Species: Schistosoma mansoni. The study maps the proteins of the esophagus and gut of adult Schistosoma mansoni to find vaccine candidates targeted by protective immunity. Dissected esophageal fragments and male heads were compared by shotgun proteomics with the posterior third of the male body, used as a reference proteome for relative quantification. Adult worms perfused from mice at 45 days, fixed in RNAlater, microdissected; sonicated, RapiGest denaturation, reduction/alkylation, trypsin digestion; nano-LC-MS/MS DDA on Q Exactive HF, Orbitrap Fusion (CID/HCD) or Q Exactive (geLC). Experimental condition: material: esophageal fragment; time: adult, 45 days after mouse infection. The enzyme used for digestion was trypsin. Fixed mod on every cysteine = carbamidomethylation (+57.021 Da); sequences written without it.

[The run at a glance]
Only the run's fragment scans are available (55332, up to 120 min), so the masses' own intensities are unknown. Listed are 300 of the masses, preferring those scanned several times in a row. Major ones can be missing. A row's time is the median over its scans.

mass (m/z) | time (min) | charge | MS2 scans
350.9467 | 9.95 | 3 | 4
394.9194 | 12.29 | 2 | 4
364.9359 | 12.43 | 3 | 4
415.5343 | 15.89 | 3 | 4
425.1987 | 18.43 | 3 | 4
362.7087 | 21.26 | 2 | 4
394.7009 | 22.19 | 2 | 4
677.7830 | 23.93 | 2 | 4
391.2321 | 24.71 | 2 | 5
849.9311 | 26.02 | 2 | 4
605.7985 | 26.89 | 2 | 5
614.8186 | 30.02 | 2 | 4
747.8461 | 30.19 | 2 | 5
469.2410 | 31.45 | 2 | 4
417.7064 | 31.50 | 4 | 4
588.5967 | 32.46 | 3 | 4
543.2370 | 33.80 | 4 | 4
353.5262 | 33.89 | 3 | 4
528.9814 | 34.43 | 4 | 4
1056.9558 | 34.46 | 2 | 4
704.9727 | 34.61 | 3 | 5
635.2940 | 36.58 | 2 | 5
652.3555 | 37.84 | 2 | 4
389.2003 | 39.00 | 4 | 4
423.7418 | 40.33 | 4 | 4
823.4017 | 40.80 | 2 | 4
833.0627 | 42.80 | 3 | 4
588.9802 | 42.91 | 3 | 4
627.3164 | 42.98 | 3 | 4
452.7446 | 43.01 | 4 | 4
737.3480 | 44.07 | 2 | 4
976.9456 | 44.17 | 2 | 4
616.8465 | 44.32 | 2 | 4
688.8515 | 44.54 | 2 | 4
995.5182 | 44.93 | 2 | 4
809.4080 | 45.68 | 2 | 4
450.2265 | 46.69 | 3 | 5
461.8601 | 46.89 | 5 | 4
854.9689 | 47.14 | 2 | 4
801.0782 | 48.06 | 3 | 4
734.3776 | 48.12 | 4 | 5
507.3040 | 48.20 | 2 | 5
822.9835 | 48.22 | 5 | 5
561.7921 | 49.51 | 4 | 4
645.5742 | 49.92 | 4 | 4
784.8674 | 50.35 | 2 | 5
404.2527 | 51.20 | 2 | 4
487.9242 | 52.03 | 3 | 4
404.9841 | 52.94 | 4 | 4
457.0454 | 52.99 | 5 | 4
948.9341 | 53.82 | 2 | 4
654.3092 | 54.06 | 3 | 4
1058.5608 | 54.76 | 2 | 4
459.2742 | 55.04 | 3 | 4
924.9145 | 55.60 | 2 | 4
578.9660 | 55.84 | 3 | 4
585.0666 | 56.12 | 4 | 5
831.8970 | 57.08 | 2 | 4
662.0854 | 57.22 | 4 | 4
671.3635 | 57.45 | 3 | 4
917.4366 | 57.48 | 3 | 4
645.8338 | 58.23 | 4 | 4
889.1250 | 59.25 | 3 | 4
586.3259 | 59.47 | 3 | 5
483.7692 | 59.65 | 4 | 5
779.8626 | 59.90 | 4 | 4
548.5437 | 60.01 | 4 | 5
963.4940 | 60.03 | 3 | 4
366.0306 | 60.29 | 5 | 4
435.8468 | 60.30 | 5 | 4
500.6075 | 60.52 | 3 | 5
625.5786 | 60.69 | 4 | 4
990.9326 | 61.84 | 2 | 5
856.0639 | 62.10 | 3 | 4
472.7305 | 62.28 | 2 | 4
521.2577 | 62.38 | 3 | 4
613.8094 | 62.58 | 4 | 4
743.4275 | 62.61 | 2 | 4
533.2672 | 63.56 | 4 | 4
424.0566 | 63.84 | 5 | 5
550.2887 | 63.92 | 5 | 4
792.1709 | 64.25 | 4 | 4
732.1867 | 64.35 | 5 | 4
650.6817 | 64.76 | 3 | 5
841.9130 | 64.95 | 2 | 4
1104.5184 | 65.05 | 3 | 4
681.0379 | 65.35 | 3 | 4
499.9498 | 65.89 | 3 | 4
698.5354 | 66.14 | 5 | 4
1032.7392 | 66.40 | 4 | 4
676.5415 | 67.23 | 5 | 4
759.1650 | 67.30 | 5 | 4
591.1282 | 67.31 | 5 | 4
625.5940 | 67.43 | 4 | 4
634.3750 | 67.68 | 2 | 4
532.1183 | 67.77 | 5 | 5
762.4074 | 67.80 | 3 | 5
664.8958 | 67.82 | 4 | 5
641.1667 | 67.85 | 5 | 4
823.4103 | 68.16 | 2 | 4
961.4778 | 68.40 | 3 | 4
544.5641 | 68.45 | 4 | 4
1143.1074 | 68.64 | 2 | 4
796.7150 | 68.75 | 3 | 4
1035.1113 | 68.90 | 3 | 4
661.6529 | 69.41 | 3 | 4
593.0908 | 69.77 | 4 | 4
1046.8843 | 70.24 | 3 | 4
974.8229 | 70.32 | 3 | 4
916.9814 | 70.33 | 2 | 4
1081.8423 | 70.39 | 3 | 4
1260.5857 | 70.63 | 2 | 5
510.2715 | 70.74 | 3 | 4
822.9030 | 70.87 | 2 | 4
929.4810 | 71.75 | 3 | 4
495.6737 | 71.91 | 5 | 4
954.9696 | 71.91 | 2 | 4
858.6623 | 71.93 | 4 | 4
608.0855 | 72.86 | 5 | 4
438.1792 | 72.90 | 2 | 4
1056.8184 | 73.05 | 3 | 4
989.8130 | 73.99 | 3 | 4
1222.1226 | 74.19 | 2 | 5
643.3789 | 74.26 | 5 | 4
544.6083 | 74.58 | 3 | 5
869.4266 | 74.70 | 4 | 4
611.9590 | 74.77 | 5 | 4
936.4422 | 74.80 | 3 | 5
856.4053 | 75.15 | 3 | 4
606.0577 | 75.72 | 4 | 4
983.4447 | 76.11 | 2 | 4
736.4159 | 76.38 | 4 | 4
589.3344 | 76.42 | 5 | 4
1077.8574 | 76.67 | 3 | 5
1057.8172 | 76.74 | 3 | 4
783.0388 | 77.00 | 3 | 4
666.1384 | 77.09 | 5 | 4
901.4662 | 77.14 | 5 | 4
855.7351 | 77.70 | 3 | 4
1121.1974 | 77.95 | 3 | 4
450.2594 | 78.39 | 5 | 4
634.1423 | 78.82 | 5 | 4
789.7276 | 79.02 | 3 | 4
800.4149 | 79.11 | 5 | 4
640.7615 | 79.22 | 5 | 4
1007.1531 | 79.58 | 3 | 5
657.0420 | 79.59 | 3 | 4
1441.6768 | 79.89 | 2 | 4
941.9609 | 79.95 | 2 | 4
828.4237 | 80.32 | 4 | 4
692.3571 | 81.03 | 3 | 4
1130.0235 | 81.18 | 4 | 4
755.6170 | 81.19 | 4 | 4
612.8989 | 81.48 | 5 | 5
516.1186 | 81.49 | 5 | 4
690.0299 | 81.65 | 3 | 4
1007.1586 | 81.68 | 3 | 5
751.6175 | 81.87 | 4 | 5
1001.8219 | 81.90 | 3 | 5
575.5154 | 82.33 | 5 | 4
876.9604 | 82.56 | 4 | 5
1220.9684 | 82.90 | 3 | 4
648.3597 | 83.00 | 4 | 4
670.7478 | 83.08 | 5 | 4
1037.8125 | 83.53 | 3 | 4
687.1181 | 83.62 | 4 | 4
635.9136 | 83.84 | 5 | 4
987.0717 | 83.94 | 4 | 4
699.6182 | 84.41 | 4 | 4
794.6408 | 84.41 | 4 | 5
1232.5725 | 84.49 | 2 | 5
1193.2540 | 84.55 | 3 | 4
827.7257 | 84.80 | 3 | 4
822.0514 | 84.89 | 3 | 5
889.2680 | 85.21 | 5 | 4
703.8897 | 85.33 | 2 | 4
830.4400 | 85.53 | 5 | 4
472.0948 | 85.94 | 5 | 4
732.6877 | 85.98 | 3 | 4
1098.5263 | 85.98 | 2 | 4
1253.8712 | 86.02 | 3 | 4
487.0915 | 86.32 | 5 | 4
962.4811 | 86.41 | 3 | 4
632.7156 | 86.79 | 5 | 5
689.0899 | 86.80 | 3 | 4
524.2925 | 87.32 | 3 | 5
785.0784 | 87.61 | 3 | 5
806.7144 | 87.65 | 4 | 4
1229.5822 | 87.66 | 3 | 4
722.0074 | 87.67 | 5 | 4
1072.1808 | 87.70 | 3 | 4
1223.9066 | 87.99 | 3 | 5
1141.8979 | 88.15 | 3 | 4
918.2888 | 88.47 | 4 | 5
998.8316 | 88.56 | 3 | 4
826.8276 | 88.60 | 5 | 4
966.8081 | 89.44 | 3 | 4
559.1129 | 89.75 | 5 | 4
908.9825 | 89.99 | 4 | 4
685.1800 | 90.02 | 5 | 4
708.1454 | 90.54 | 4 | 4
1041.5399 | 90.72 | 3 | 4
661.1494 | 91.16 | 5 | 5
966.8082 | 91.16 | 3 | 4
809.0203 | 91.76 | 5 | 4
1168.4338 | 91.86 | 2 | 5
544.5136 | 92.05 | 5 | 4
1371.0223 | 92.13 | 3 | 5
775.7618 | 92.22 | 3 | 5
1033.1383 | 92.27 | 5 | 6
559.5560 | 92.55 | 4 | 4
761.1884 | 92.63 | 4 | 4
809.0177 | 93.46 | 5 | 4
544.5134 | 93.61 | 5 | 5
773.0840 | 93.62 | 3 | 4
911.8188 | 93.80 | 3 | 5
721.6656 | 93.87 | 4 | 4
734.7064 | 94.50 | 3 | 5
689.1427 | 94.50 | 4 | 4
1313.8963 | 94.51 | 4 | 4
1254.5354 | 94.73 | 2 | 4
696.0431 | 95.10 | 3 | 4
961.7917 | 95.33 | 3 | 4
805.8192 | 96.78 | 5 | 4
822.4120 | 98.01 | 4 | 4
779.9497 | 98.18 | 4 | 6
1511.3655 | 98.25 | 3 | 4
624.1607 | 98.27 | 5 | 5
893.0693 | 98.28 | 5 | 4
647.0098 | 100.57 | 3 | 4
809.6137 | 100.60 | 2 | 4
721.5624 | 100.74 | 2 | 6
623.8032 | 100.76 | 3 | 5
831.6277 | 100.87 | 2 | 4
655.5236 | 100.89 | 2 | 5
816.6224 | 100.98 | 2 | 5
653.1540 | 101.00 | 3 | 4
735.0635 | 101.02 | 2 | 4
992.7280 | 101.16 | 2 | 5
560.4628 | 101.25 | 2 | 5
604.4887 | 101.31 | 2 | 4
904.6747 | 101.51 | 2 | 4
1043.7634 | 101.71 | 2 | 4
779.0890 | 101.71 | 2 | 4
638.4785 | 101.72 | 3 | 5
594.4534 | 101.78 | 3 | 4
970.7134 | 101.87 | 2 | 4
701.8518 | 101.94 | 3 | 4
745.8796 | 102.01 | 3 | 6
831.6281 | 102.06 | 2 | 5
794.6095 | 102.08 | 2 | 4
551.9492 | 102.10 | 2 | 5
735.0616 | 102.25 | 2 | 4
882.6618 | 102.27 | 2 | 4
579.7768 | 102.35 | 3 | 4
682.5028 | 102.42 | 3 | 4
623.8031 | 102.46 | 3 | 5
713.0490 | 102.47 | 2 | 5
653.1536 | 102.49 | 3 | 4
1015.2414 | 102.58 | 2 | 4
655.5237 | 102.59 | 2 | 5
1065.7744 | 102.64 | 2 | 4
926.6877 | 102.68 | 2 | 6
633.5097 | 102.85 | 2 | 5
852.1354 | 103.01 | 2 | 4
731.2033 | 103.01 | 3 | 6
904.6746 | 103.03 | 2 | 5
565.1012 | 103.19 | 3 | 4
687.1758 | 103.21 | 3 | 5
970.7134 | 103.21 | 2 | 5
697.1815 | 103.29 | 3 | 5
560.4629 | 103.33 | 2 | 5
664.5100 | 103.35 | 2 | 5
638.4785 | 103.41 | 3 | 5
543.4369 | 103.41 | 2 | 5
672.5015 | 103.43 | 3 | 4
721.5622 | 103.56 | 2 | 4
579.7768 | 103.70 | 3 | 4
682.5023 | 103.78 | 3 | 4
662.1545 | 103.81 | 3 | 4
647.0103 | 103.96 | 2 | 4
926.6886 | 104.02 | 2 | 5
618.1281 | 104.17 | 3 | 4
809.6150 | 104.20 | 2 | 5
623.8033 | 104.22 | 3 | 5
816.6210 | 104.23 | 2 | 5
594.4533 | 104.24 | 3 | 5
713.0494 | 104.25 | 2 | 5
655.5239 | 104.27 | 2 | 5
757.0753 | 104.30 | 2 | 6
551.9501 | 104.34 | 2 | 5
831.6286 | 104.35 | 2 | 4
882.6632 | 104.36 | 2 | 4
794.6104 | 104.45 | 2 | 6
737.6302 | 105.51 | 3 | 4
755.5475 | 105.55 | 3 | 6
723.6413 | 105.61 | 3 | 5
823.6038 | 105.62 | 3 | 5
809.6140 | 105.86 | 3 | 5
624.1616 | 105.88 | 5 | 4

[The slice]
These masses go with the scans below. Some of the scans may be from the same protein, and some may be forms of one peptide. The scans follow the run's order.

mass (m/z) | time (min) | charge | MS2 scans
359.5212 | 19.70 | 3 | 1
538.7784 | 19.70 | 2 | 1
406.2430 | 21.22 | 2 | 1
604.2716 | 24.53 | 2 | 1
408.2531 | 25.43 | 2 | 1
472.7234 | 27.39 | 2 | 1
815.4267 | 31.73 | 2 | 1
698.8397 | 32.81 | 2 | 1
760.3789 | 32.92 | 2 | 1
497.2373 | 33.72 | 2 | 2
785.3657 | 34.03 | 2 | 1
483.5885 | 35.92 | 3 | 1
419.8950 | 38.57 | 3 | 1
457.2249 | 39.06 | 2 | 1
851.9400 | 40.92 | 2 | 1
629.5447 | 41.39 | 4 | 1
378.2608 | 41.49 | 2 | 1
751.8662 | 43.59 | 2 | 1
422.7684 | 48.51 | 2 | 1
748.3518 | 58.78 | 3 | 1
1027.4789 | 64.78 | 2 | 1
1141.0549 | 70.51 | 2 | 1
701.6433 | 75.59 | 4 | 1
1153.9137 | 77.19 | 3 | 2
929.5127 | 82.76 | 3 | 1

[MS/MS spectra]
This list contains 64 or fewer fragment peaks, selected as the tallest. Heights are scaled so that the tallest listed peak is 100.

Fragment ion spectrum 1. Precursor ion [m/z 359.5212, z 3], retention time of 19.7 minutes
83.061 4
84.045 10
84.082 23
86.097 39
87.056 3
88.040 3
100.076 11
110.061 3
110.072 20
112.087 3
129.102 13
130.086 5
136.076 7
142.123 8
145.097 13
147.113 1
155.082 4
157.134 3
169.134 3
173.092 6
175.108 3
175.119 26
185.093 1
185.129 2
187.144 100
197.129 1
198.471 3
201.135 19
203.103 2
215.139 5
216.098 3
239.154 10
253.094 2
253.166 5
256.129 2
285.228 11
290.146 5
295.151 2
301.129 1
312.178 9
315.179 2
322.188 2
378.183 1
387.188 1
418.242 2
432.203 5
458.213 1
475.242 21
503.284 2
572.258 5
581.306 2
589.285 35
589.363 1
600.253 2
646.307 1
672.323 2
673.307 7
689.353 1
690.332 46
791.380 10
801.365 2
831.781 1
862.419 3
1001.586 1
Candidate peptides:
  TIATTNYHR, probability 0.99
Source protein: SH2 domain-containing protein (A0A5K4F5P4)
Peak assignments: 86.097 = Imm-L/I, 87.056 = Imm-N, 110.072 = Imm-H, 112.087 = Imm-R-NH3, 136.076 = Imm-Y, 145.097 = int AT-CO, 155.082 = int AT-H2O, 157.134 = int IA-CO, 173.092 = int AT, 175.108 = int TT-CO, 175.119 = y1, 185.093 = int TT-H2O, 185.129 = int IA, 187.144 = a2, 197.129 = b2-H2O, 203.103 = int TT, 215.139 = b2, 216.098 = int TN, 301.129 = int YH, 312.178 = y2, 387.188 = y6-H2O²⁺, 458.213 = y3-NH3, 475.242 = y3, 572.258 = y4-NH3, 589.285 = y4, 672.323 = y5-H2O, 673.307 = y5-NH3, 690.332 = y5, 791.380 = y6, 862.419 = y7

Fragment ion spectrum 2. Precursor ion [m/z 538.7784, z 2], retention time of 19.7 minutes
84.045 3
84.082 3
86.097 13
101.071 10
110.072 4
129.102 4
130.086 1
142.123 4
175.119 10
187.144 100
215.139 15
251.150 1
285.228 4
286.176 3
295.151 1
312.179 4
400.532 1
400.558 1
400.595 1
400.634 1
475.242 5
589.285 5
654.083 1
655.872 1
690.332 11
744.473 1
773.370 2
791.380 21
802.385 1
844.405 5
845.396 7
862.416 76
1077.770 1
Same neutral mass as scan 1, in a different charge state and at about the same time. Recurring here: scan 1's b2, y1, y2, y3, y4, y5, y6 and y7.
Candidate peptides:
  TIATTNYHR, probability 0.99
Source protein: SH2 domain-containing protein (A0A5K4F5P4)
Peak assignments: 86.097 = Imm-L/I, 110.072 = Imm-H, 175.119 = y1, 187.144 = a2, 215.139 = b2, 286.176 = b3, 312.179 = y2, 475.242 = y3, 589.285 = y4, 690.332 = y5, 773.370 = y6-H2O, 791.380 = y6, 844.405 = y7-H2O, 845.396 = y7-NH3, 862.416 = y7

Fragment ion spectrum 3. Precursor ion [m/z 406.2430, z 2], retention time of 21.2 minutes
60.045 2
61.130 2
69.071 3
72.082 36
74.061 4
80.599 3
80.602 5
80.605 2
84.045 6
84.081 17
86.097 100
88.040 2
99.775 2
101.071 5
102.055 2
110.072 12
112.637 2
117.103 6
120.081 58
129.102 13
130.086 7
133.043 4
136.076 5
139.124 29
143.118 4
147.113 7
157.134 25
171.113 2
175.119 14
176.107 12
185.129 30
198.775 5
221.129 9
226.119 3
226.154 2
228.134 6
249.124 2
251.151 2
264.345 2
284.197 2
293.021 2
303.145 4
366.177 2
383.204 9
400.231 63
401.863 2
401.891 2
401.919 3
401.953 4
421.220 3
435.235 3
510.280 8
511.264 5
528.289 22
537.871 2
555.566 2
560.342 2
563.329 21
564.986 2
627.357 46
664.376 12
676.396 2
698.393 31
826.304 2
Candidate peptides:
  IAVQPQR, probability 0.99
Source protein: SH2 domain-containing protein (A0A5K4F5P4)
Peak assignments: 72.082 = Imm-V, 84.045 = Imm-Q-NH3, 86.097 = Imm-L/I, 101.071 = Imm-Q, 143.118 = int AV-CO, 157.134 = a2, 171.113 = int AV, 175.119 = y1, 185.129 = b2, 226.119 = int QP, 228.134 = int VQ, 284.197 = b3, 383.204 = y3-NH3, 400.231 = y3, 510.280 = y4-H2O, 511.264 = y4-NH3, 528.289 = y4, 627.357 = y5, 698.393 = y6

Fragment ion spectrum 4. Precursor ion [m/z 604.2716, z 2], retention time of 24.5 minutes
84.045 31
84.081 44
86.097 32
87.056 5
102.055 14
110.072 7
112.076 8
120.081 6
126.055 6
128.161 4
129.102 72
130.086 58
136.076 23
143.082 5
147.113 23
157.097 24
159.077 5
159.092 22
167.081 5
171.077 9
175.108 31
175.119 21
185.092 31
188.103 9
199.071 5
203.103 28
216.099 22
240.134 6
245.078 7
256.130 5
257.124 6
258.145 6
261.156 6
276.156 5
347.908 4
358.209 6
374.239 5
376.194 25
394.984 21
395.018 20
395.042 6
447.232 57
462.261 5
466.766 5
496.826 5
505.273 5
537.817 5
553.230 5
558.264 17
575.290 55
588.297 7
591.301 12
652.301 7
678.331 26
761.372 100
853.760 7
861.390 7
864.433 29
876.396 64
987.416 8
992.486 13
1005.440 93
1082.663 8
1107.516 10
Candidate peptides:
  TTEDWQASNR, probability 0.99
Source protein: SH2 domain-containing protein (A0A5K4F5P4)
Peak assignments: 84.045 = Imm-E-H2O, 87.056 = Imm-N, 102.055 = Imm-E, 159.077 = int AS, 159.092 = Imm-W, 175.108 = a2, 175.119 = y1, 185.092 = b2-H2O, 203.103 = b2, 245.078 = int ED, 376.194 = y3, 447.232 = y4, 558.264 = y5-NH3, 575.290 = y5, 761.372 = y6, 876.396 = y7, 1005.440 = y8

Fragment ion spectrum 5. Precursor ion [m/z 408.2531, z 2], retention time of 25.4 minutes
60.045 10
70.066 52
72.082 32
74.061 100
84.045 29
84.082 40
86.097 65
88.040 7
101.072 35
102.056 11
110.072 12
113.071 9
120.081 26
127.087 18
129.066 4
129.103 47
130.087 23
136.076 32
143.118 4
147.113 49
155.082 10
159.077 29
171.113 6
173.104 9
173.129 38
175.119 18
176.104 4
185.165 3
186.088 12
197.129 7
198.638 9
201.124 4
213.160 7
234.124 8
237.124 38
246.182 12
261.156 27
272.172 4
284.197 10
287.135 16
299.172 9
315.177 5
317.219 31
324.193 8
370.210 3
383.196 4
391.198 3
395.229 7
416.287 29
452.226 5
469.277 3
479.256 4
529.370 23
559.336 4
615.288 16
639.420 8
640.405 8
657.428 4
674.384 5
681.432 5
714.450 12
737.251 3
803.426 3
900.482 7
Candidate peptides:
  TGQIVAVK, probability 0.99
Source protein: non-specific serine/threonine protein kinase (G4VIN1)
Peak assignments: 72.082 = Imm-V, 74.061 = a1, 84.045 = Imm-Q-NH3, 84.082 = Imm-K-NH3, 86.097 = Imm-L/I, 101.072 = Imm-Q, 129.103 = y1-H2O, 130.087 = y1-NH3, 143.118 = int VA-CO, 147.113 = y1, 159.077 = b2, 171.113 = int VA, 185.165 = int IV-CO, 186.088 = int GQ, 213.160 = int IV, 246.182 = y2, 284.197 = int IVA, 287.135 = b3, 299.172 = int GQI, 317.219 = y3, 383.196 = b4-NH3, 416.287 = y4, 529.370 = y5, 640.405 = y6-NH3, 657.428 = y6, 714.450 = y7

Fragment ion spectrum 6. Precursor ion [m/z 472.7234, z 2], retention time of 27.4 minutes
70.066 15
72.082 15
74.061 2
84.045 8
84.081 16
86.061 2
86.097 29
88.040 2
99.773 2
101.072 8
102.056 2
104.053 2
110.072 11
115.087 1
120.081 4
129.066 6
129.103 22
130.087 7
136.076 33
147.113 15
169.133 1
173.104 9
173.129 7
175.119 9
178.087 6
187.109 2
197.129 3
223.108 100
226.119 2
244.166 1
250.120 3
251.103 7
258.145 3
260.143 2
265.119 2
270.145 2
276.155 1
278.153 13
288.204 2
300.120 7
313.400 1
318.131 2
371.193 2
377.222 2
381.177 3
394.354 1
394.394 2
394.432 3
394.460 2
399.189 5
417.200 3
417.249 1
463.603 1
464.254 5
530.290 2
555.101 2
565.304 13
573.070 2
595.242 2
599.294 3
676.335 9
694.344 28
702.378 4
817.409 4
Candidate peptides:
  SYETSVMK, probability 0.99
Source protein: SH2 domain-containing protein (A0A5K4F5P4)
Peak assignments: 72.082 = Imm-V, 74.061 = Imm-T, 84.045 = Imm-E-H2O, 84.081 = Imm-K-NH3, 102.056 = Imm-E, 104.053 = Imm-M, 129.103 = y1-H2O, 130.087 = y1-NH3, 136.076 = Imm-Y, 147.113 = y1, 187.109 = int SV, 223.108 = a2, 251.103 = b2, 260.143 = y2-H2O, 278.153 = y2, 300.120 = int ETS-H2O, 318.131 = int ETS, 377.222 = y3, 417.200 = int ETSV, 464.254 = y4, 565.304 = y5, 676.335 = y6-H2O, 694.344 = y6

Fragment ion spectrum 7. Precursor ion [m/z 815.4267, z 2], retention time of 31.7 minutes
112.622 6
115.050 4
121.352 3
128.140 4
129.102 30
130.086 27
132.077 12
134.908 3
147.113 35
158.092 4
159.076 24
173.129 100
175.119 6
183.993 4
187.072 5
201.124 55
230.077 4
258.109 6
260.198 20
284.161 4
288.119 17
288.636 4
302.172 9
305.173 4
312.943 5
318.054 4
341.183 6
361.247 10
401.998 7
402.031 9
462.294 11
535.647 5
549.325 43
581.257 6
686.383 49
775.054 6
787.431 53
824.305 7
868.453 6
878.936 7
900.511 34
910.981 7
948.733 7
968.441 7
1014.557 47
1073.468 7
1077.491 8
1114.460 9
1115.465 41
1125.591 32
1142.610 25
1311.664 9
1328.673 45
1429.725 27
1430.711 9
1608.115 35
Candidate peptides:
  SLTGEQNLTHSTTLK, probability 0.99
Source protein: SH2 domain-containing protein (A0A5K4F5P4)
Peak assignments: 129.102 = y1-H2O, 130.086 = y1-NH3, 147.113 = y1, 159.076 = int TG, 173.129 = a2, 187.072 = int GE, 201.124 = b2, 258.109 = int EQ, 260.198 = y2, 284.161 = b3-H2O, 288.119 = int TGE, 302.172 = b3, 341.183 = b4-H2O, 361.247 = y3, 462.294 = y4, 549.325 = y5, 686.383 = y6, 787.431 = y7, 900.511 = y8, 1014.557 = y9, 1125.591 = y10-NH3, 1142.610 = y10, 1311.664 = y12-NH3, 1328.673 = y12, 1429.725 = y13

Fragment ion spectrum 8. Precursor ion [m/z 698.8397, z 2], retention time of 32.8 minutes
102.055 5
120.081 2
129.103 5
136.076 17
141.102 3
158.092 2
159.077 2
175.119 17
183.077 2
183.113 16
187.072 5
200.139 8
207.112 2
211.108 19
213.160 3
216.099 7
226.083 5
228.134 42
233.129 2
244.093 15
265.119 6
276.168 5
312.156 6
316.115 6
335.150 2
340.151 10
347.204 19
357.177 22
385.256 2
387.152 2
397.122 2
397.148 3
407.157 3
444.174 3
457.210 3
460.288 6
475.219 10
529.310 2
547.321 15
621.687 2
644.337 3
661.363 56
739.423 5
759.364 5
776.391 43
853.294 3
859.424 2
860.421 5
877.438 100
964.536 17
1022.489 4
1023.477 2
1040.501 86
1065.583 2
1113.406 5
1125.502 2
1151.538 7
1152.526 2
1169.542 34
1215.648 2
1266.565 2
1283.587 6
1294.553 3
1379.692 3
Candidate peptides:
  LNEYTDNSIATR, probability 0.99
Source protein: SH2 domain-containing protein (A0A5K4F5P4)
Peak assignments: 102.055 = Imm-E, 136.076 = Imm-Y, 158.092 = y1-NH3, 175.119 = y1, 200.139 = a2, 211.108 = b2-NH3, 216.099 = int NE-CO, 226.083 = int NE-H2O, 228.134 = b2, 244.093 = int NE, 265.119 = int YT, 276.168 = y2, 340.151 = b3-NH3, 347.204 = y3, 357.177 = b3, 407.157 = int NEY, 460.288 = y4, 529.310 = y5-H2O, 547.321 = y5, 644.337 = y6-NH3, 661.363 = y6, 759.364 = y7-NH3, 776.391 = y7, 859.424 = y8-H2O, 877.438 = y8, 1022.489 = y9-H2O, 1023.477 = y9-NH3, 1040.501 = y9, 1151.538 = y10-H2O, 1152.526 = y10-NH3, 1169.542 = y10, 1266.565 = y11-NH3, 1283.587 = y11

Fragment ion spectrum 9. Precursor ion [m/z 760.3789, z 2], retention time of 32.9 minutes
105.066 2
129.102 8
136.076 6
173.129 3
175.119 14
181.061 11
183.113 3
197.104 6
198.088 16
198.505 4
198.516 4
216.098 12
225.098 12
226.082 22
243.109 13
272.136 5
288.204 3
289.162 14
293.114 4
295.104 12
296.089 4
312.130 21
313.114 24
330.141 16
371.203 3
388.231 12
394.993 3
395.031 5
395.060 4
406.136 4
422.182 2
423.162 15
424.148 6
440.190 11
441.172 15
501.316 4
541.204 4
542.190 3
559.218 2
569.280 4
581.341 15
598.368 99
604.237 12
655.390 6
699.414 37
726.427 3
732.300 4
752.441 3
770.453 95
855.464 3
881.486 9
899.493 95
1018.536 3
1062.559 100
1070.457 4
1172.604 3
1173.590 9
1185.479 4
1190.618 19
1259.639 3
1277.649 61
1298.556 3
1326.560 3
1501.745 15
Candidate peptides:
  QNSQYEATPIVNR, probability 0.99
Source protein: SH2 domain-containing protein (A0A5K4F5P4)
Peak assignments: 136.076 = Imm-Y, 175.119 = y1, 198.088 = int SQ-H2O, 216.098 = int SQ, 225.098 = b2-H2O, 226.082 = b2-NH3, 243.109 = b2, 272.136 = y2-NH3, 289.162 = y2, 293.114 = int YE, 312.130 = b3-H2O, 313.114 = b3-NH3, 330.141 = b3, 371.203 = y3-NH3, 388.231 = y3, 440.190 = b4-H2O, 441.172 = b4-NH3, 501.316 = y4, 581.341 = y5-NH3, 598.368 = y5, 604.237 = b5-NH3, 699.414 = y6, 732.300 = b6-H2O, 752.441 = y7-H2O, 770.453 = y7, 881.486 = y8-H2O, 899.493 = y8, 1062.559 = y9, 1172.604 = y10-H2O, 1173.590 = y10-NH3, 1190.618 = y10, 1259.639 = y11-H2O, 1277.649 = y11

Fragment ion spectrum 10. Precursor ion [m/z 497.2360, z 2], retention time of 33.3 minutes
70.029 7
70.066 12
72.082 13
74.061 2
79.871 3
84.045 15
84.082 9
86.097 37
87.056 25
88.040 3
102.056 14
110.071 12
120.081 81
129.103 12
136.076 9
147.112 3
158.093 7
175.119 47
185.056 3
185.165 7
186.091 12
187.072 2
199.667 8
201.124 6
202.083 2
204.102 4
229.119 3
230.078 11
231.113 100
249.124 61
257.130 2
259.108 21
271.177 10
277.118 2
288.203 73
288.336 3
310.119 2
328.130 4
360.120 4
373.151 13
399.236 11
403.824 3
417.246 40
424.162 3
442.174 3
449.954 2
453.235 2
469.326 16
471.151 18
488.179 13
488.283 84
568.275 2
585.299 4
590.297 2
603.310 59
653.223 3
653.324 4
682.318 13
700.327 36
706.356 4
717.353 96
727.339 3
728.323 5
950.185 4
Candidate peptides:
  EFNDAELR, probability 0.99
Source protein: SH2 domain-containing protein (A0A5K4F5P4)
Peak assignments: 84.045 = Imm-E-H2O, 86.097 = Imm-L/I, 87.056 = Imm-N, 88.040 = Imm-D, 102.056 = a1, 120.081 = Imm-F, 158.093 = y1-NH3, 175.119 = y1, 187.072 = int DA, 202.083 = int ND-CO, 230.078 = int ND, 249.124 = a2, 259.108 = b2-H2O, 271.177 = y2-NH3, 277.118 = b2, 288.203 = y2, 373.151 = b3-H2O, 399.236 = y3-H2O, 417.246 = y3, 488.179 = b4-H2O, 488.283 = y4, 585.299 = y5-H2O, 603.310 = y5, 700.327 = y6-NH3, 717.353 = y6

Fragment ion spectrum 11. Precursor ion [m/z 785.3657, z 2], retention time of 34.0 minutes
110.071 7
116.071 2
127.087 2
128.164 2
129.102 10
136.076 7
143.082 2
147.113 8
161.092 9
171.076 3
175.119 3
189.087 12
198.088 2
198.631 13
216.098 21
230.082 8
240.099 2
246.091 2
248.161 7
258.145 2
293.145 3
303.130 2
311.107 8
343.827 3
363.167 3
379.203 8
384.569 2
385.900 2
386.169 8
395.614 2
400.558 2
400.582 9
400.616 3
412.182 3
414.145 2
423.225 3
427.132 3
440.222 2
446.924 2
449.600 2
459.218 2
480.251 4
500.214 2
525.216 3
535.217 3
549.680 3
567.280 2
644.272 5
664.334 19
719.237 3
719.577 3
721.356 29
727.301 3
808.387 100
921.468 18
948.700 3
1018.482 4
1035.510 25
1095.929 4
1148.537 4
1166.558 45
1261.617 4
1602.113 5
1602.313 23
Candidate peptides:
  TSSQMNISGPSTMTK, probability 0.99
Source protein: SH2 domain-containing protein (A0A5K4F5P4)
Peak assignments: 129.102 = y1-H2O, 147.113 = y1, 161.092 = a2, 171.076 = b2-H2O, 189.087 = b2, 198.088 = int SQ-H2O, 216.098 = int SQ, 246.091 = int MN, 248.161 = y2, 258.145 = int ISG, 303.130 = int SSQ, 379.203 = y3, 386.169 = b4-H2O, 480.251 = y4, 535.217 = b5, 567.280 = y5, 664.334 = y6, 721.356 = y7, 808.387 = y8, 921.468 = y9, 1018.482 = y10-NH3, 1035.510 = y10, 1148.537 = y11-H2O, 1166.558 = y11

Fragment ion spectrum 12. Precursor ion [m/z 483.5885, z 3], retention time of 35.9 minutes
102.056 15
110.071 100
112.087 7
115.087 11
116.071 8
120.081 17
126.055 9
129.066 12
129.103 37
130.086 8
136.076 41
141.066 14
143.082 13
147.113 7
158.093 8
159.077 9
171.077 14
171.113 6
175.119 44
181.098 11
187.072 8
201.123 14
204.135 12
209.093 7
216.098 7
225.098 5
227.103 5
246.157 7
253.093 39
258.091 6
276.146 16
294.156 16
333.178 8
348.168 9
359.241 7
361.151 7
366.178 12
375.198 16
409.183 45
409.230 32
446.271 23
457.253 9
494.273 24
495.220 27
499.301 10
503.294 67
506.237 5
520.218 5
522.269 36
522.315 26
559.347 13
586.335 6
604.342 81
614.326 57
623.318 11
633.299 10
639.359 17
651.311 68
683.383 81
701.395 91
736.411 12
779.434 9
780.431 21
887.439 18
Candidate peptides:
  GVHDLEPPTGSIAR, probability 0.99
Source protein: SH2 domain-containing protein (A0A5K4F5P4)
Peak assignments: 102.056 = Imm-E, 110.071 = Imm-H, 112.087 = Imm-R-NH3, 129.103 = a2, 141.066 = int TG-H2O, 158.093 = y1-NH3, 159.077 = int TG, 175.119 = y1, 201.123 = int SI, 209.093 = int EP-H2O, 225.098 = int HD-CO, 227.103 = int EP, 246.157 = y2, 253.093 = int HD, 276.146 = b3-H2O, 294.156 = b3, 359.241 = y3, 366.178 = int HDL, 409.183 = b4, 446.271 = y4, 494.273 = a5, 495.220 = int HDLE, 503.294 = y5, 522.269 = b5, 586.335 = y6-H2O, 604.342 = y6, 623.318 = a6, 633.299 = b6-H2O, 651.311 = b6, 683.383 = y7-H2O, 701.395 = y7, 780.431 = y8-H2O

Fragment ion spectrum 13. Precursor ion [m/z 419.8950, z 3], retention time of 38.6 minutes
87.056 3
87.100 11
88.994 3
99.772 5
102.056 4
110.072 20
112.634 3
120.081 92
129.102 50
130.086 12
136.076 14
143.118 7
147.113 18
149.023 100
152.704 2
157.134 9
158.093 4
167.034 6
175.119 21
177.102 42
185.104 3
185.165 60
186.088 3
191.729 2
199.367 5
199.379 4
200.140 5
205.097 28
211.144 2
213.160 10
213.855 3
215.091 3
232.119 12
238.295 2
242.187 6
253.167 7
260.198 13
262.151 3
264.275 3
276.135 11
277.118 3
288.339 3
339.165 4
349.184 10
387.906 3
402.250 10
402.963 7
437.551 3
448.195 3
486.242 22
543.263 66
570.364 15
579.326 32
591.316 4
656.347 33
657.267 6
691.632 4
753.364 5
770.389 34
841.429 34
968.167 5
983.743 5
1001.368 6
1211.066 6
Candidate peptides:
  LVGFANLGHSSR, probability 0.99
Source protein: SH2 domain-containing protein (A0A5K4F5P4)
Peak assignments: 87.056 = Imm-N, 110.072 = Imm-H, 120.081 = Imm-F, 158.093 = y1-NH3, 175.119 = y1, 177.102 = int GF-CO, 185.165 = a2, 186.088 = int AN, 205.097 = int GF, 213.160 = b2, 242.187 = a3, 262.151 = y2, 276.135 = int GFA, 349.184 = y3, 486.242 = y4, 543.263 = y5, 656.347 = y6, 753.364 = y7-NH3, 770.389 = y7, 841.429 = y8

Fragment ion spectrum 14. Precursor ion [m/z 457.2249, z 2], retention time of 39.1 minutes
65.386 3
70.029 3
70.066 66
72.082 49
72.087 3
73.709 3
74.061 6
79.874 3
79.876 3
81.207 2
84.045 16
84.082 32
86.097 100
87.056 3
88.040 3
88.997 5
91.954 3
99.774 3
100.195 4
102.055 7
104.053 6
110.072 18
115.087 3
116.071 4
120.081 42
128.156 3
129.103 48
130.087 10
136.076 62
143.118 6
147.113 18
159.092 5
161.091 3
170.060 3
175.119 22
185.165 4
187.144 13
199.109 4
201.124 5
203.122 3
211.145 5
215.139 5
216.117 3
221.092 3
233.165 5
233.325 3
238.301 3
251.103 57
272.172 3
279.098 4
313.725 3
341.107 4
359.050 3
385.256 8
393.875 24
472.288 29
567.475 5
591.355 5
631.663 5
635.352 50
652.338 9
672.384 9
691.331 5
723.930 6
Candidate peptides: none found

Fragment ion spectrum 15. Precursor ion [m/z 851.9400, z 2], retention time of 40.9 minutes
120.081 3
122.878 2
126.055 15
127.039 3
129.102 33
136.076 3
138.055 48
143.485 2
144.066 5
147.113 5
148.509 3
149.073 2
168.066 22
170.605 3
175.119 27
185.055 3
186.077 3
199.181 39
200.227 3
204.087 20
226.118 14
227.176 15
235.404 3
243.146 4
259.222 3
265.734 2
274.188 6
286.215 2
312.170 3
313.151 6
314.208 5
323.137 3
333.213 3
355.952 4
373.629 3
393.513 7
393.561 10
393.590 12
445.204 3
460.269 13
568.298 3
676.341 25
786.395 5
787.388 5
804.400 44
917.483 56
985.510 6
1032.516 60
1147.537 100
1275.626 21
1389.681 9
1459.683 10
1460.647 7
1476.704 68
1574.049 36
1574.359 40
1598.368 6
Candidate peptides:
  IISNKDDIQSEWVR, probability 0.99
Source protein: SH2 domain-containing protein (A0A5K4F5P4)
Peak assignments: 175.119 = y1, 199.181 = a2, 227.176 = b2, 243.146 = int NK, 274.188 = y2, 286.215 = a3, 314.208 = b3, 445.204 = int SNKD, 460.269 = y3, 676.341 = y5, 786.395 = b7, 804.400 = y6, 917.483 = y7, 1032.516 = y8, 1147.537 = y9, 1275.626 = y10, 1389.681 = y11, 1459.683 = y12-NH3, 1476.704 = y12

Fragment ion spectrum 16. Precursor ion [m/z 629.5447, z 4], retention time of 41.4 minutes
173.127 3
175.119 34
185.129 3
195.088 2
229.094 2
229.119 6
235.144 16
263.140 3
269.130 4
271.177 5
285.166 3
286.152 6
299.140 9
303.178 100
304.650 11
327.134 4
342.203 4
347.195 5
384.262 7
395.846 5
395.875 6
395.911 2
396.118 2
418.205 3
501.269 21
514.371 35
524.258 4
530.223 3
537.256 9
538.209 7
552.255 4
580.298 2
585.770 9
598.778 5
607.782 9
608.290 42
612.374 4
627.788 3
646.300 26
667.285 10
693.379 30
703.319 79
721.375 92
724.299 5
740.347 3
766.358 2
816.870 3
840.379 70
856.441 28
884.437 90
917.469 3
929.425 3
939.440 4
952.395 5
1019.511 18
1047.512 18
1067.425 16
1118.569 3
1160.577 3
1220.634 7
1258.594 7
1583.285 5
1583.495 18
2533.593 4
Candidate peptides:
  HRNEALYYVDSGGNVHGPMDQR, probability 0.99
Source protein: SH2 domain-containing protein (A0A5K4F5P4)
Peak assignments: 175.119 = y1, 185.129 = int AL, 195.088 = int HG, 229.094 = int GGN, 235.144 = int YV-CO, 263.140 = int YV, 269.130 = b4²⁺, 285.166 = y2-H2O, 286.152 = y2-NH3, 299.140 = int YY-CO, 303.178 = y2, 304.650 = b5²⁺, 327.134 = int YY, 418.205 = y3, 524.258 = b8²⁺, 537.256 = b4, 580.298 = a5, 608.290 = b5, 627.788 = y12²⁺, 646.300 = y5, 693.379 = a6, 703.319 = y6, 721.375 = b6, 840.379 = y7, 856.441 = a7, 884.437 = b7, 939.440 = y8, 1019.511 = a8, 1047.512 = b8

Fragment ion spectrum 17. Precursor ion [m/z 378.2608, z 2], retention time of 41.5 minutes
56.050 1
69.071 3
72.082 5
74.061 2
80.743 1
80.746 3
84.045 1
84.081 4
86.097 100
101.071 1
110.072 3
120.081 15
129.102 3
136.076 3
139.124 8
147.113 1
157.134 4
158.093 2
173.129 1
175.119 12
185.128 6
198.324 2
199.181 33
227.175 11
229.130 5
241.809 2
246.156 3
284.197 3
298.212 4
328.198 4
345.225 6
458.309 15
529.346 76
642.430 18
Candidate peptides:
  ILALVAR, probability 0.90
  LLALVAR, probability 0.05
I/L variants: identical fragment masses.
Source protein: SH2 domain-containing protein (A0A5K4F5P4)
Peak assignments (top candidate): 72.082 = Imm-V, 86.097 = Imm-L/I, 157.134 = int LA-CO, 158.093 = y1-NH3, 175.119 = y1, 185.128 = int LA, 199.181 = a2, 227.175 = b2, 229.130 = y2-NH3, 246.156 = y2, 284.197 = int ALV, 298.212 = b3, 328.198 = y3-NH3, 345.225 = y3, 458.309 = y4, 529.346 = y5, 642.430 = y6

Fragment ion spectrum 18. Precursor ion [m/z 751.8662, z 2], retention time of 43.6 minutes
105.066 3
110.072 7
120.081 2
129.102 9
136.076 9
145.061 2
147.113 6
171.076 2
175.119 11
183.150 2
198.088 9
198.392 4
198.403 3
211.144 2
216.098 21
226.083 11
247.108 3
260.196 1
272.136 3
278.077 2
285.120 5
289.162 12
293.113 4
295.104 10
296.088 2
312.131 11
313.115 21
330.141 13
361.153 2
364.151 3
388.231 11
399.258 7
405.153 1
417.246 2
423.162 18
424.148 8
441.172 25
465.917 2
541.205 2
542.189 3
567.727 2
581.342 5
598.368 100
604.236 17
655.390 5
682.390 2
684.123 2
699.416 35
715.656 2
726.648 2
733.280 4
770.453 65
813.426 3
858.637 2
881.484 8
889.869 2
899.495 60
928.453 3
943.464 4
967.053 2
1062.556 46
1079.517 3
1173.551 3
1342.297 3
Compared with scan 9, this peptide measures about 17.03 Da lighter. Recurring here: that scan's y1, y2, y3, y5, y6, y7, y8 and y9. Shifted by that mass: scan 9's b2 to 226.083, b3 to 313.115.
Candidate peptides:
  (-17.03)-QNSQYEATPIVNR, probability 0.99
Source protein: SH2 domain-containing protein (A0A5K4F5P4)
Peak assignments: 136.076 = Imm-Y, 175.119 = y1, 183.150 = int PI-CO, 198.088 = a2, 211.144 = int PI, 216.098 = int SQ, 226.083 = b2, 272.136 = y2-NH3, 285.120 = a3, 289.162 = y2, 293.113 = int YE, 295.104 = b3-H2O, 296.088 = b3-NH3, 312.131 = int NSQ-H2O, 313.115 = b3, 330.141 = int NSQ, 364.151 = int YEA, 388.231 = y3, 423.162 = b4-H2O, 424.148 = b4-NH3, 441.172 = b4, 581.342 = y5-NH3, 598.368 = y5, 604.236 = b5, 682.390 = y6-NH3, 699.416 = y6, 733.280 = b6, 770.453 = y7, 881.484 = y8-H2O, 899.495 = y8, 1062.556 = y9

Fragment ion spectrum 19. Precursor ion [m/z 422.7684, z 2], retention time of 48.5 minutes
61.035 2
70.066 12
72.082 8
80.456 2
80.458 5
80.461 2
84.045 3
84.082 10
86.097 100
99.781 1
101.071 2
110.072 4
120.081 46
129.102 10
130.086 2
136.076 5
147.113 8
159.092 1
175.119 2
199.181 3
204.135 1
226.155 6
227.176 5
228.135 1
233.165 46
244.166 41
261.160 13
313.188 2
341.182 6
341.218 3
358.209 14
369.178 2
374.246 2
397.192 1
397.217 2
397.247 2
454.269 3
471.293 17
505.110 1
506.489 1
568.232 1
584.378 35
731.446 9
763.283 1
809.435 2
Candidate peptides:
  LFILNPK, probability 0.99
Source protein: non-specific serine/threonine protein kinase (G4VIN1)
Peak assignments: 70.066 = Imm-P, 84.082 = Imm-K-NH3, 86.097 = Imm-L/I, 120.081 = Imm-F, 129.102 = y1-H2O, 130.086 = y1-NH3, 147.113 = y1, 199.181 = int IL-CO, 226.155 = y2-H2O, 227.176 = int IL, 228.135 = int LN, 233.165 = a2, 244.166 = y2, 261.160 = b2, 341.182 = y3-NH3, 341.218 = int ILN, 358.209 = y3, 374.246 = b3, 454.269 = y4-NH3, 471.293 = y4, 584.378 = y5, 731.446 = y6

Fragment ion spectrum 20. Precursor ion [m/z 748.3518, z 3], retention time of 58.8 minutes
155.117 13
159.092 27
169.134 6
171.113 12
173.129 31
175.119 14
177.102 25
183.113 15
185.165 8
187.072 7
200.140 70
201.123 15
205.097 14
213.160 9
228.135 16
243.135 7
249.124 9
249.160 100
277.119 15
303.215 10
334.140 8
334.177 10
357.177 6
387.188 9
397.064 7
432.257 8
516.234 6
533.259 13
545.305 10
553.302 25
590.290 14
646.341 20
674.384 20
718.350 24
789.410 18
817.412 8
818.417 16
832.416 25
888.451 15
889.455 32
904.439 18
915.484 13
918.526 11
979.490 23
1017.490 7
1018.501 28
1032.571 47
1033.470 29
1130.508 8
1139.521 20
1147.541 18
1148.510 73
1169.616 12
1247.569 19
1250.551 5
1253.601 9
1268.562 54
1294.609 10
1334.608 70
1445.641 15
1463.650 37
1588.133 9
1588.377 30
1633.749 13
Candidate peptides:
  YLGFEGLESVDEDDELERK, probability 0.99
Source protein: non-specific serine/threonine protein kinase (G4VIN1)
Peak assignments: 249.160 = a2, 303.215 = y2, 334.140 = int GFE, 334.177 = b3, 387.188 = int GLES, 432.257 = y3, 674.384 = y5, 789.410 = y6, 904.439 = y7, 1033.470 = y8, 1130.508 = y9-H2O, 1148.510 = y9, 1247.569 = y10, 1334.608 = y11, 1445.641 = y12-H2O, 1463.650 = y12, 1633.749 = y14

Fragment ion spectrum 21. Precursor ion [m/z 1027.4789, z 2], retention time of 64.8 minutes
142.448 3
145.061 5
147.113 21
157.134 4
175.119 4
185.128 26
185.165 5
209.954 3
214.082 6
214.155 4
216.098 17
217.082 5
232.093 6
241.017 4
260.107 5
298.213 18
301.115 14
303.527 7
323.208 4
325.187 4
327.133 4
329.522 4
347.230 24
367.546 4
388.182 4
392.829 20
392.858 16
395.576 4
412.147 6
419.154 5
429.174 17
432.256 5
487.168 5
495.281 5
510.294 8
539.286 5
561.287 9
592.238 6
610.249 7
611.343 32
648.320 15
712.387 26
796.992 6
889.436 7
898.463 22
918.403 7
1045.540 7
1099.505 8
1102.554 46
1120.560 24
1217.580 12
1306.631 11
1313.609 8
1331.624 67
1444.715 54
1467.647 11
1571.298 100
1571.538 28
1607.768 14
Candidate peptides:
  SGSSQYLNDGFWTTYSLK, probability 0.99
Source protein: SH2 domain-containing protein (A0A5K4F5P4)
Peak assignments: 145.061 = b2, 147.113 = y1, 214.082 = b3-H2O, 216.098 = int SQ, 232.093 = b3, 301.115 = b4-H2O, 347.230 = y3, 429.174 = b5-H2O, 510.294 = y4, 592.238 = b6-H2O, 610.249 = b6, 611.343 = y5, 712.387 = y6, 898.463 = y7, 1045.540 = y8, 1102.554 = y9, 1217.580 = y10, 1313.609 = y11-H2O, 1331.624 = y11, 1444.715 = y12, 1607.768 = y13

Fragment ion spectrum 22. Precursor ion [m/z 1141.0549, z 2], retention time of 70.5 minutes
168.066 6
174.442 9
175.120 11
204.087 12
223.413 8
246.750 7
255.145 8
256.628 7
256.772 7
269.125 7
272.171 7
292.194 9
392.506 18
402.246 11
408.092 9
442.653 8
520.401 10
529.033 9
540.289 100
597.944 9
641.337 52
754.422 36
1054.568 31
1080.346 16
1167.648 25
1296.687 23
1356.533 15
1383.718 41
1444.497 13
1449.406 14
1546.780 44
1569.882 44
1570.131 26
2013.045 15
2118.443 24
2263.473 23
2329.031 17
Candidate peptides:
  LTDEEFYSELNSVITPGNPR, probability 0.99
Source protein: non-specific serine/threonine protein kinase (G4VIN1)
Peak assignments: 175.120 = y1, 255.145 = y2-NH3, 269.125 = int PGN, 272.171 = y2, 540.289 = y5, 641.337 = y6, 754.422 = y7, 1054.568 = y10, 1167.648 = y11, 1296.687 = y12, 1383.718 = y13, 1546.780 = y14

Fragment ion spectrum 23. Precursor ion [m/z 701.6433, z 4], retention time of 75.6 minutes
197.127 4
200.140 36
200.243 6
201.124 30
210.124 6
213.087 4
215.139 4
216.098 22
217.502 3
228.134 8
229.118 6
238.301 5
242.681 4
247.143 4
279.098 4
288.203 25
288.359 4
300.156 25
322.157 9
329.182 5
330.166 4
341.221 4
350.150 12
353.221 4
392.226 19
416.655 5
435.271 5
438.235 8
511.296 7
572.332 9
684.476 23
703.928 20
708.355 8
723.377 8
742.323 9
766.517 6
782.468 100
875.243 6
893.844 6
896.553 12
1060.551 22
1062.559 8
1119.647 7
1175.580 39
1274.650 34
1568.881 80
Candidate peptides:
  QVLDTSKYWYLPGISRPDVIALLR, probability 0.90
Source protein: SH2 domain-containing protein (A0A5K4F5P4)
Peak assignments: 200.140 = a2, 210.124 = b2-H2O, 228.134 = b2, 288.203 = y2, 330.166 = int LDT, 341.221 = b3, 438.235 = b4-H2O, 511.296 = int PGISR, 684.476 = y6, 703.928 = y13²⁺, 782.468 = y7-NH3, 896.553 = y8, 1060.551 = b18²⁺

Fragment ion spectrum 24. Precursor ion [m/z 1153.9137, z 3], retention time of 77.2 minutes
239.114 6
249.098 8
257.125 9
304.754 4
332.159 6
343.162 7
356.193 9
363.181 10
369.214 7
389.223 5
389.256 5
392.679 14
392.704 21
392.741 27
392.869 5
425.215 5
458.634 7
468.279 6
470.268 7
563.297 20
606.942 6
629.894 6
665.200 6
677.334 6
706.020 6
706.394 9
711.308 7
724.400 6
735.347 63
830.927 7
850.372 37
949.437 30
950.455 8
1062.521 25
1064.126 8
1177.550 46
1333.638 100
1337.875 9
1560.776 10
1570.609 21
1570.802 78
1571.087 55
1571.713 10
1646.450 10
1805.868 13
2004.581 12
Candidate peptides:
  SIVQQSVIPFSPNGSLSGTNIGVDIVDGDTVGMR, probability 0.90
Source protein: SH2 domain-containing protein (A0A5K4F5P4)
Peak assignments: 257.125 = int QQ, 332.159 = int PFS, 356.193 = int VQQ, 363.181 = y3, 563.297 = y5, 724.400 = b7-H2O, 735.347 = y7, 850.372 = y8, 949.437 = y9, 1062.521 = y10, 1177.550 = y11, 1333.638 = y13, 1560.776 = y15, 1805.868 = y18

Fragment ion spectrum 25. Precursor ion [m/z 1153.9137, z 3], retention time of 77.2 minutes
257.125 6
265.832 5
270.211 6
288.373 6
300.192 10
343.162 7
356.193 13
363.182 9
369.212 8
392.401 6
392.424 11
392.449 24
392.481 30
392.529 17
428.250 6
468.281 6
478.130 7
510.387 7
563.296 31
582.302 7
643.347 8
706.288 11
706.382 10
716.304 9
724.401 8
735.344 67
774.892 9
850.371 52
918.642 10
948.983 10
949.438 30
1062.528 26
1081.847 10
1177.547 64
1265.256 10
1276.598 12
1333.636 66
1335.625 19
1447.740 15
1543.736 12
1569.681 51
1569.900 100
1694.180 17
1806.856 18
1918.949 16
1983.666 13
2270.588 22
Same precursor as scan 24 and at about the same time. Shared peaks include scan 24's y3, y5, y7, y8, y9, y10, y11 and y13.
Candidate peptides:
  SIVQQSVIPFSPNGSLSGTNIGVDIVDGDTVGMR, probability 0.90
Source protein: SH2 domain-containing protein (A0A5K4F5P4)
Peak assignments: 257.125 = int QQ, 300.192 = b3, 356.193 = int VQQ, 363.182 = y3, 428.250 = b4, 563.296 = y5, 643.347 = b6, 724.401 = b7-H2O, 735.344 = y7, 850.371 = y8, 949.438 = y9, 1062.528 = y10, 1177.547 = y11, 1333.636 = y13, 1543.736 = y15-NH3, 1918.949 = y19

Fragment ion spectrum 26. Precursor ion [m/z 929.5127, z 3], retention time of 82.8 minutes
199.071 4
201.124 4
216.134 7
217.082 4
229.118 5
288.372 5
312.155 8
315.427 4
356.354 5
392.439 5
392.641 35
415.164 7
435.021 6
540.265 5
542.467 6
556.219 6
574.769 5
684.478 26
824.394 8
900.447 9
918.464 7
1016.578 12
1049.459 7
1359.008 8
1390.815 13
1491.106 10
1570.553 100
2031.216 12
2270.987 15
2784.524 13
Candidate peptides:
  (-17.03)-QVLDTSKYWYLPGISRPDVIALLR, probability 0.60
Source protein: SH2 domain-containing protein (A0A5K4F5P4), if the peptide is right
Peak assignments: 540.265 = b5, 684.478 = y6, 900.447 = b8-H2O, 918.464 = b8, 1016.578 = y17²⁺

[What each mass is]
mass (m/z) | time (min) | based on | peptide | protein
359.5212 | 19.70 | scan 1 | TIATTNYHR | SH2 domain-containing protein (A0A5K4F5P4)
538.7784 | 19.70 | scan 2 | TIATTNYHR | SH2 domain-containing protein (A0A5K4F5P4)
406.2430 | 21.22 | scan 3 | IAVQPQR | SH2 domain-containing protein (A0A5K4F5P4)
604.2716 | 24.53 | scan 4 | TTEDWQASNR | SH2 domain-containing protein (A0A5K4F5P4)
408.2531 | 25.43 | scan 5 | TGQIVAVK | non-specific serine/threonine protein kinase (G4VIN1)
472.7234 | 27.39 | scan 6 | SYETSVMK | SH2 domain-containing protein (A0A5K4F5P4)
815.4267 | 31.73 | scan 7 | SLTGEQNLTHSTTLK | SH2 domain-containing protein (A0A5K4F5P4)
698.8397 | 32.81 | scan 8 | LNEYTDNSIATR | SH2 domain-containing protein (A0A5K4F5P4)
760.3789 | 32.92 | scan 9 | QNSQYEATPIVNR | SH2 domain-containing protein (A0A5K4F5P4)
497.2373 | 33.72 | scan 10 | EFNDAELR | SH2 domain-containing protein (A0A5K4F5P4)
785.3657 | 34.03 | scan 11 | TSSQMNISGPSTMTK | SH2 domain-containing protein (A0A5K4F5P4)
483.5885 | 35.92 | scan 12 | GVHDLEPPTGSIAR | SH2 domain-containing protein (A0A5K4F5P4)
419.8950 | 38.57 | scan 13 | LVGFANLGHSSR | SH2 domain-containing protein (A0A5K4F5P4)
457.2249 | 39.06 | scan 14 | unlabelled | -
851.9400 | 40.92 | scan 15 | IISNKDDIQSEWVR | SH2 domain-containing protein (A0A5K4F5P4)
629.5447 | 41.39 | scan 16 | HRNEALYYVDSGGNVHGPMDQR | SH2 domain-containing protein (A0A5K4F5P4)
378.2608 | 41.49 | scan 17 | ILALVAR | SH2 domain-containing protein (A0A5K4F5P4)
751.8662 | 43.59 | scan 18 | (-17.03)-QNSQYEATPIVNR | SH2 domain-containing protein (A0A5K4F5P4)
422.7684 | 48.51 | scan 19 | LFILNPK | non-specific serine/threonine protein kinase (G4VIN1)
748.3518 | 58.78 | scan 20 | YLGFEGLESVDEDDELERK | non-specific serine/threonine protein kinase (G4VIN1)
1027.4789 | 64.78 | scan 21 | SGSSQYLNDGFWTTYSLK | SH2 domain-containing protein (A0A5K4F5P4)
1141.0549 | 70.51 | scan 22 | LTDEEFYSELNSVITPGNPR | non-specific serine/threonine protein kinase (G4VIN1)
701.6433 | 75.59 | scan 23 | QVLDTSKYWYLPGISRPDVIALLR | SH2 domain-containing protein (A0A5K4F5P4)
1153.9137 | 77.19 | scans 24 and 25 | SIVQQSVIPFSPNGSLSGTNIGVDIVDGDTVGMR | SH2 domain-containing protein (A0A5K4F5P4)
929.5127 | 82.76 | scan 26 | (-17.03)-QVLDTSKYWYLPGISRPDVIALLR (uncertain) | SH2 domain-containing protein (A0A5K4F5P4), if the peptide is right

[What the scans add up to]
- Scans 1, 2, 3, 4, 6, 7, 8, 9, 10, 11, 12, 13, 15, 16, 17, 18, 21, 23, 24 and 25: 17 peptides of SH2 domain-containing protein (A0A5K4F5P4). These scans cover residues 20-27, 48-69, 127-138, 271-285, 290-307, 318-339, 379-388, 416-429, 502-513, 607-615, 632-702, 734-747, 922-929 and 938-944 of its 983 residues. Scan 26 may belong here too.
- Scans 5, 19, 20 and 22: 4 peptides of non-specific serine/threonine protein kinase (G4VIN1). These scans cover residues 82-100, 103-109, 168-187 and 212-219 of its 467 residues.